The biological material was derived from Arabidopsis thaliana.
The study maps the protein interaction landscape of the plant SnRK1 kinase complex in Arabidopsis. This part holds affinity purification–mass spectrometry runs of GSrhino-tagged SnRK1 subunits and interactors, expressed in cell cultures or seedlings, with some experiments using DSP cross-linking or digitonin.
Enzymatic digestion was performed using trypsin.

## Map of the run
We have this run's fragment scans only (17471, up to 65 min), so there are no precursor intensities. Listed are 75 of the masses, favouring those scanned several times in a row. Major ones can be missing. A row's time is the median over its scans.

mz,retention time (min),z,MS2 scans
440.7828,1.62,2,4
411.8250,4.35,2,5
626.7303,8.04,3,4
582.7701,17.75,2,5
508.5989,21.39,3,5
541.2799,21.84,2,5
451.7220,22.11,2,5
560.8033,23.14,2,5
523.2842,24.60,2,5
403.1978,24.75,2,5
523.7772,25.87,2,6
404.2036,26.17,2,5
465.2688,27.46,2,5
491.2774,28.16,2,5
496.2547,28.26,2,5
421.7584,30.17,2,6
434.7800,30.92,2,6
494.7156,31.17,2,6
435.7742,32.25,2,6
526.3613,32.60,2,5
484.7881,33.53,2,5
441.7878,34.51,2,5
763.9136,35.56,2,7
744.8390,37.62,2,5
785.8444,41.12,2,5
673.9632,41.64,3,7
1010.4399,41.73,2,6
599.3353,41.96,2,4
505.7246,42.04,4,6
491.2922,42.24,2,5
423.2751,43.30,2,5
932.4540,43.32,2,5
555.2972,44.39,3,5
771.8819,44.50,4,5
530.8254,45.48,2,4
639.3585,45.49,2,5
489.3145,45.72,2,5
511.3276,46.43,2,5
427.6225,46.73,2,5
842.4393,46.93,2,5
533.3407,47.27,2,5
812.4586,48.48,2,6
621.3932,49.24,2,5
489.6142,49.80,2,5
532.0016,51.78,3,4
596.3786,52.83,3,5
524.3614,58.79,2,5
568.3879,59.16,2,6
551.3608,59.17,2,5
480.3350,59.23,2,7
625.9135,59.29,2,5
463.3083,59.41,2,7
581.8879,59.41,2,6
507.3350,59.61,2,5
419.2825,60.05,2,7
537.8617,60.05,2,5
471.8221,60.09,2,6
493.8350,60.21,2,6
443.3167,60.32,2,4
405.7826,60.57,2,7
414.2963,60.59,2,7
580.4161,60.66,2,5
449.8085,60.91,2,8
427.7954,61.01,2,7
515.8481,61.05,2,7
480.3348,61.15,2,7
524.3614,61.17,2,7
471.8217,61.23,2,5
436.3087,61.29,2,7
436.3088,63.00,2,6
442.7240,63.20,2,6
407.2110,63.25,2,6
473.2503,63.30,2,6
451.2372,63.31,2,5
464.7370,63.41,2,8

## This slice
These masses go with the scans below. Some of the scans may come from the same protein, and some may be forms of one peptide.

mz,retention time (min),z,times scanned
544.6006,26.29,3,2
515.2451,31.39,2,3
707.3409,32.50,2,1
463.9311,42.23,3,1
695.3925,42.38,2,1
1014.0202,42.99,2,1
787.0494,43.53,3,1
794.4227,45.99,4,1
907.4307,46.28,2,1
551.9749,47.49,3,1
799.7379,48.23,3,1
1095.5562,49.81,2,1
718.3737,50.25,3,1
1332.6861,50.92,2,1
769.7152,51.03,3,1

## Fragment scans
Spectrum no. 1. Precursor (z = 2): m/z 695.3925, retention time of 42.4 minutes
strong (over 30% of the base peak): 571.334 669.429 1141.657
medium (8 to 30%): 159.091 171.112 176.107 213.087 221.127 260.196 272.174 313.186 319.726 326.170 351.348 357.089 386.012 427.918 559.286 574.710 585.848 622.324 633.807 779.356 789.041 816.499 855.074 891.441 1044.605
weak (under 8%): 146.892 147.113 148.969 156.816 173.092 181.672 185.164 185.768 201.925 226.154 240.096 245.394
Matched peaks:
int(PD) 213.087
a2 221.127
int(PK) 226.154
y2 260.196
int(KPS) 313.186
int(PDI) 326.170
y10²⁺ 571.334
y6 669.429
y7 816.499
y9 1044.605
y10 1141.657
Rank 1: FTPDIFPKPSKL - fairly high
From: Sterol carrier protein 2 (SCP2, Q9FMN0)

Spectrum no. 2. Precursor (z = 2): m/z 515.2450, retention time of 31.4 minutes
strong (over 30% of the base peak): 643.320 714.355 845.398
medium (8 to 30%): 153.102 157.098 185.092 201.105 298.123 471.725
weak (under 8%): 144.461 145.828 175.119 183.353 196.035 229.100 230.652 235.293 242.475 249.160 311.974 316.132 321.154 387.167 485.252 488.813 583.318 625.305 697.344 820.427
Matched peaks:
a2 157.098
y1 175.119
b2 185.092
int(PM-CO) 201.105
int(PM) 229.100
b3-H2O 298.123
b3 316.132
y2-NH3 321.154
b4 387.167
y8²⁺ 471.725
y3 485.252
y5-H2O 625.305
y5 643.320
y6 714.355
y7 845.398
Rank 1: SPMAGTFYR - high
From: Biotin carboxyl carrier protein of acetyl-CoA carboxylase 1, chloroplastic (BCCP1, Q42533) (or a close relative)

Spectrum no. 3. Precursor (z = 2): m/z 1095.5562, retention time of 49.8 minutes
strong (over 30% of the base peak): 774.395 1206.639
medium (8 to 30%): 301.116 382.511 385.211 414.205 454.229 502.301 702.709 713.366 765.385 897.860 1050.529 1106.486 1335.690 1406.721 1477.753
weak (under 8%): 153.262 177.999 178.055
Matched peaks:
b3 301.116
int(LAAE) 385.211
b4 414.205
int(PLNE) 454.229
b6 713.366
y7 774.395
y9 1050.529
y11 1206.639
y12 1335.690
y13 1406.721
y14 1477.753
Rank 1: ADNIWLAAEGVYLPLNESSK - fairly high
From: Stromal cell-derived factor 2-like protein (SDF2, Q93ZE8)

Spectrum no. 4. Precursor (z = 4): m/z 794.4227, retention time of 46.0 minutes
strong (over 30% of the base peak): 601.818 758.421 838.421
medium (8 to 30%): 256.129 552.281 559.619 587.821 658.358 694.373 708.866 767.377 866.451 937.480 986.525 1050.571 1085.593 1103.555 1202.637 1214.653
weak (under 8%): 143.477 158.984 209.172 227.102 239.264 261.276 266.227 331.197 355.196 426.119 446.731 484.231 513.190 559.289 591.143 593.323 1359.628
Matched peaks: -
Rank 1: no confident match

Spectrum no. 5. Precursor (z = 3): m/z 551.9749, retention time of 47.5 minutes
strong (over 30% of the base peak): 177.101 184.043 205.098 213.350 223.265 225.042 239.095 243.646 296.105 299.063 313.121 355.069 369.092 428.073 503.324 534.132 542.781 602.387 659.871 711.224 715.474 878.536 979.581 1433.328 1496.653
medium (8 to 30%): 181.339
Matched peaks:
y4-NH3²⁺ 243.646
y4 503.324
y5 602.387
y11-H2O²⁺ 659.871
y6 715.474
y7 878.536
y8 979.581
Rank 1: LGFEEVTYIVDLKK - fairly high
From: Sterol carrier protein 2 (SCP2, Q9FMN0)

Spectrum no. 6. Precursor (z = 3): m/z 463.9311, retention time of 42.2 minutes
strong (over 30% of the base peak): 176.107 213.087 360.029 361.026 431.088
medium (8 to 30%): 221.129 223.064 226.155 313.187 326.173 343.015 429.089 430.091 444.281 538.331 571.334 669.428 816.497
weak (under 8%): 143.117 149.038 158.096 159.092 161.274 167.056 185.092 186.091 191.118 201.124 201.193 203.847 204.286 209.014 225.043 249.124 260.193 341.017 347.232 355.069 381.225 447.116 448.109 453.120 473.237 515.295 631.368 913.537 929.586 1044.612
The same neutral mass as scan 1, in a different charge state and at about the same time. The peaks in common include scan 1's y6, y7, y9 and y10²⁺.
Matched peaks:
a2 221.129
b2 249.124
int(KPS) 313.187
int(PDI) 326.173
y3 347.232
y10³⁺ 381.225
y4 444.281
int(PDIF) 473.237
int(PKPSK) 538.331
y10²⁺ 571.334
y6 669.428
y7 816.497
y8 929.586
y9 1044.612
Rank 1: FTPDIFPKPSKL - high
From: Sterol carrier protein 2 (SCP2, Q9FMN0)

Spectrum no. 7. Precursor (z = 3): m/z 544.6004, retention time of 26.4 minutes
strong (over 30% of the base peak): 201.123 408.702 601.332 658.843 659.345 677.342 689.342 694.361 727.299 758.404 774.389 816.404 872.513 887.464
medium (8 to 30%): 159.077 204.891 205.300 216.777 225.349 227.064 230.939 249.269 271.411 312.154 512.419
Matched peaks:
int(SA) 159.077
b2-H2O 227.064
y12²⁺ 601.332
y13²⁺ 658.843
y7-H2O 659.345
y7 677.342
y14²⁺ 694.361
b7-H2O 727.299
y8 774.389
Rank 1: EDADSARLPADTSGVK - fairly high
From: hypothetical protein (At3g52220, A0A384L4L6)

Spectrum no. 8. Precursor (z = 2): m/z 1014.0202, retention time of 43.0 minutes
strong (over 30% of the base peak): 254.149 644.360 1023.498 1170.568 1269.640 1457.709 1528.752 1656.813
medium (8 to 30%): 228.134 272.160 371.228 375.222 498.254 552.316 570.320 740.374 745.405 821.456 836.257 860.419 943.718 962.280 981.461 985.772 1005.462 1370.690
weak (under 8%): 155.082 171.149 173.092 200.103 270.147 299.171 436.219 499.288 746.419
Matched peaks:
b2-H2O 155.082
b2 173.092
int(QA) 200.103
int(VQ) 228.134
b3-H2O 254.149
int(TPA) 270.147
b3 272.160
int(VQA) 299.171
b4 371.228
y3 375.222
int(PATLD) 498.254
b5 499.288
b6-H2O 552.316
b6 570.320
y6 644.360
y7 745.405
y9 1023.498
y10 1170.568
y11 1269.640
y12 1370.690
y13 1457.709
y14 1528.752
y15 1656.813
Rank 1: ATVVQASTVFYDTPATLDK - high
From: Bifunctional nitrilase/nitrile hydratase NIT4 (NIT4, P46011)

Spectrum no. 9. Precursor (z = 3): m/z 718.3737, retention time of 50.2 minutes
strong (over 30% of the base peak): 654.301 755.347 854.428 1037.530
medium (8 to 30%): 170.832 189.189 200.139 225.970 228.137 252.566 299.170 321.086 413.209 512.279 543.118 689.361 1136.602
Matched peaks:
b3 299.170
b4 413.209
b5 512.279
y6 654.301
y7 755.347
Rank 1: NAINVVLTSADVTVTGFGMSR via the M+1 peak - fairly high
From: Protein EXORDIUM (EXO, Q9ZPE7)

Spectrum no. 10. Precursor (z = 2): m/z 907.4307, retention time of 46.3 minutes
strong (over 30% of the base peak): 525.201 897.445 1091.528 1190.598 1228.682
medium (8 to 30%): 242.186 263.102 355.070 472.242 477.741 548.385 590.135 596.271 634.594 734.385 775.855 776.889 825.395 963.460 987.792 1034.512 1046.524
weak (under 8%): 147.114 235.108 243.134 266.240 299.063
Matched peaks:
a2 235.108
b2 263.102
b4 525.201
y6 734.385
y14-NH3²⁺ 825.395
y7 897.445
y8 1034.512
y9 1091.528
y10 1190.598
Rank 1: FDFDVVGHYSRPEVF - high
From: Bifunctional nitrilase/nitrile hydratase NIT4 (NIT4, P46011)

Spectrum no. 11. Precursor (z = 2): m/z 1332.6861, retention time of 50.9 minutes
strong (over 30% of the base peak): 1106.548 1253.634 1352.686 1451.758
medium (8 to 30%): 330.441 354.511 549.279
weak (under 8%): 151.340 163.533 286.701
Matched peaks:
y5 549.279
y10 1106.548
y11 1253.634
y12 1352.686
y13 1451.758
Rank 1: LLSEAAENGSQLVVFPEAFIGGYPR - low
From: Bifunctional nitrilase/nitrile hydratase NIT4 (NIT4, P46011), if the peptide is right

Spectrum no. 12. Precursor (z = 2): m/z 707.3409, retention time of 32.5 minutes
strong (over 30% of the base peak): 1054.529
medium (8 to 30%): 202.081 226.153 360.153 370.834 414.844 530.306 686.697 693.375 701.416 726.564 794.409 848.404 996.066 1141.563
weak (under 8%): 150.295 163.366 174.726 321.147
Matched peaks:
b3 202.081
b5 360.153
y4 530.306
y5 693.375
y6 794.409
y8 1054.529
y9 1141.563
Rank 1: SGGASPYTYQNLR - high
From: OVARIAN TUMOR DOMAIN-containing deubiquitinating enzyme 5 (OTU5, Q9LYC7)

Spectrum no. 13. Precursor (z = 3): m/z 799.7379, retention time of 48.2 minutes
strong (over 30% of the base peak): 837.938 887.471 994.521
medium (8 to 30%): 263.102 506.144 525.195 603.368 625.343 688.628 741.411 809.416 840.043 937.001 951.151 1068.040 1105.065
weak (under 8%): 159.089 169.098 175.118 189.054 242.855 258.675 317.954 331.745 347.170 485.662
Matched peaks:
y1 175.118
b2 263.102
b4 525.195
y13²⁺ 809.416
y14²⁺ 837.938
y15²⁺ 887.471
y16²⁺ 937.001
y17²⁺ 994.521
y18²⁺ 1068.040
Rank 1: FDFDVVGHYSRPEVFSLNIR - fairly high
From: Bifunctional nitrilase/nitrile hydratase NIT4 (NIT4, P46011)

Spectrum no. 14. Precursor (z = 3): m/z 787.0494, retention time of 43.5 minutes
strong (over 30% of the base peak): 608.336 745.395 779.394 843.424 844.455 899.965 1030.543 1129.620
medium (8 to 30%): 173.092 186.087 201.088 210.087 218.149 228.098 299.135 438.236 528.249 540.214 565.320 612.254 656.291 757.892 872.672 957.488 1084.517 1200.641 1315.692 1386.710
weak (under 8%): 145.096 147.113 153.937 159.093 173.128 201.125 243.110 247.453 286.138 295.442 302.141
Matched peaks:
int(TA-CO) 145.096
y1 147.113
imm. W 159.093
int(TA) 173.092
int(NA) 186.087
int(AE) 201.088
y2-NH3 201.125
y2 218.149
b3-H2O 228.098
int(AGN) 243.110
int(DLG) 286.138
b4-H2O 299.135
y4 438.236
y10²⁺ 565.320
y6 608.336
b7-H2O 656.291
y7 745.395
y15²⁺ 779.394
y17²⁺ 843.424
y8 844.455
y18²⁺ 899.965
y19²⁺ 957.488
y9 1030.543
y10 1129.620
y11 1200.641
y12 1315.692
y13 1386.710
Rank 1: GSTAEDLGAGNADAVWVHGLGYAK - high
From: hypothetical protein (At3g52220, A0A384L4L6)

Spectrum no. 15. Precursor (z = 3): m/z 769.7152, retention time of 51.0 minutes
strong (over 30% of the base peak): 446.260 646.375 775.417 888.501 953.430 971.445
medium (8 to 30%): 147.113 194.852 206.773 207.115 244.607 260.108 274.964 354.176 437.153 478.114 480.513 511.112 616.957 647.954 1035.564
Matched peaks:
y1 147.113
int(PQQ) 354.176
y4 446.260
y6 646.375
y7 775.417
y8 888.501
b9-H2O 953.430
b9 971.445
y9 1035.564
Rank 1: KDPQQTDASVDSFLESLGLEK - fairly high
From: SAM domain-containing protein (AN1_LOCUS25114, A0A654G969)

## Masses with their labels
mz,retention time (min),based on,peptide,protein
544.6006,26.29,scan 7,EDADSARLPADTSGVK,hypothetical protein (A0A384L4L6)
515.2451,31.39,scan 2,SPMAGTFYR,BCCP1 (or a close relative)
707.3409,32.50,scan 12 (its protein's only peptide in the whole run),SGGASPYTYQNLR,OTU5 (rests on one peptide)
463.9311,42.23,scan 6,FTPDIFPKPSKL,SCP2
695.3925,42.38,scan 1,FTPDIFPKPSKL,SCP2
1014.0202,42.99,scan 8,ATVVQASTVFYDTPATLDK,NIT4
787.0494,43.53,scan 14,GSTAEDLGAGNADAVWVHGLGYAK,hypothetical protein (A0A384L4L6)
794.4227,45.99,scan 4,not assigned,-
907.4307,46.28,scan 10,FDFDVVGHYSRPEVF,NIT4
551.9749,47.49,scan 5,LGFEEVTYIVDLKK,SCP2
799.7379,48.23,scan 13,FDFDVVGHYSRPEVFSLNIR,NIT4
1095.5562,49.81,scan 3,ADNIWLAAEGVYLPLNESSK,SDF2
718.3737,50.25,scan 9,NAINVVLTSADVTVTGFGMSR via the M+1 peak,EXO
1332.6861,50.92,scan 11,LLSEAAENGSQLVVFPEAFIGGYPR (uncertain),"NIT4, if the peptide is right"
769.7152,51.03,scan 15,KDPQQTDASVDSFLESLGLEK,SAM domain-containing protein (A0A654G969)

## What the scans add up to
- Scans 1, 5 and 6: 2 peptides of Sterol carrier protein 2 (SCP2, Q9FMN0). These scans cover residues 44-57 and 112-123 of its 123 residues.
- Scans 7 and 14: 2 peptides of hypothetical protein (At3g52220, A0A384L4L6). These scans cover residues 111-134 and 151-166 of its 237 residues.
- Scans 8, 10 and 13: 3 peptides of Bifunctional nitrilase/nitrile hydratase NIT4 (NIT4, P46011). These scans cover residues 38-56 and 316-335 of its 355 residues. Scan 11 may belong here too.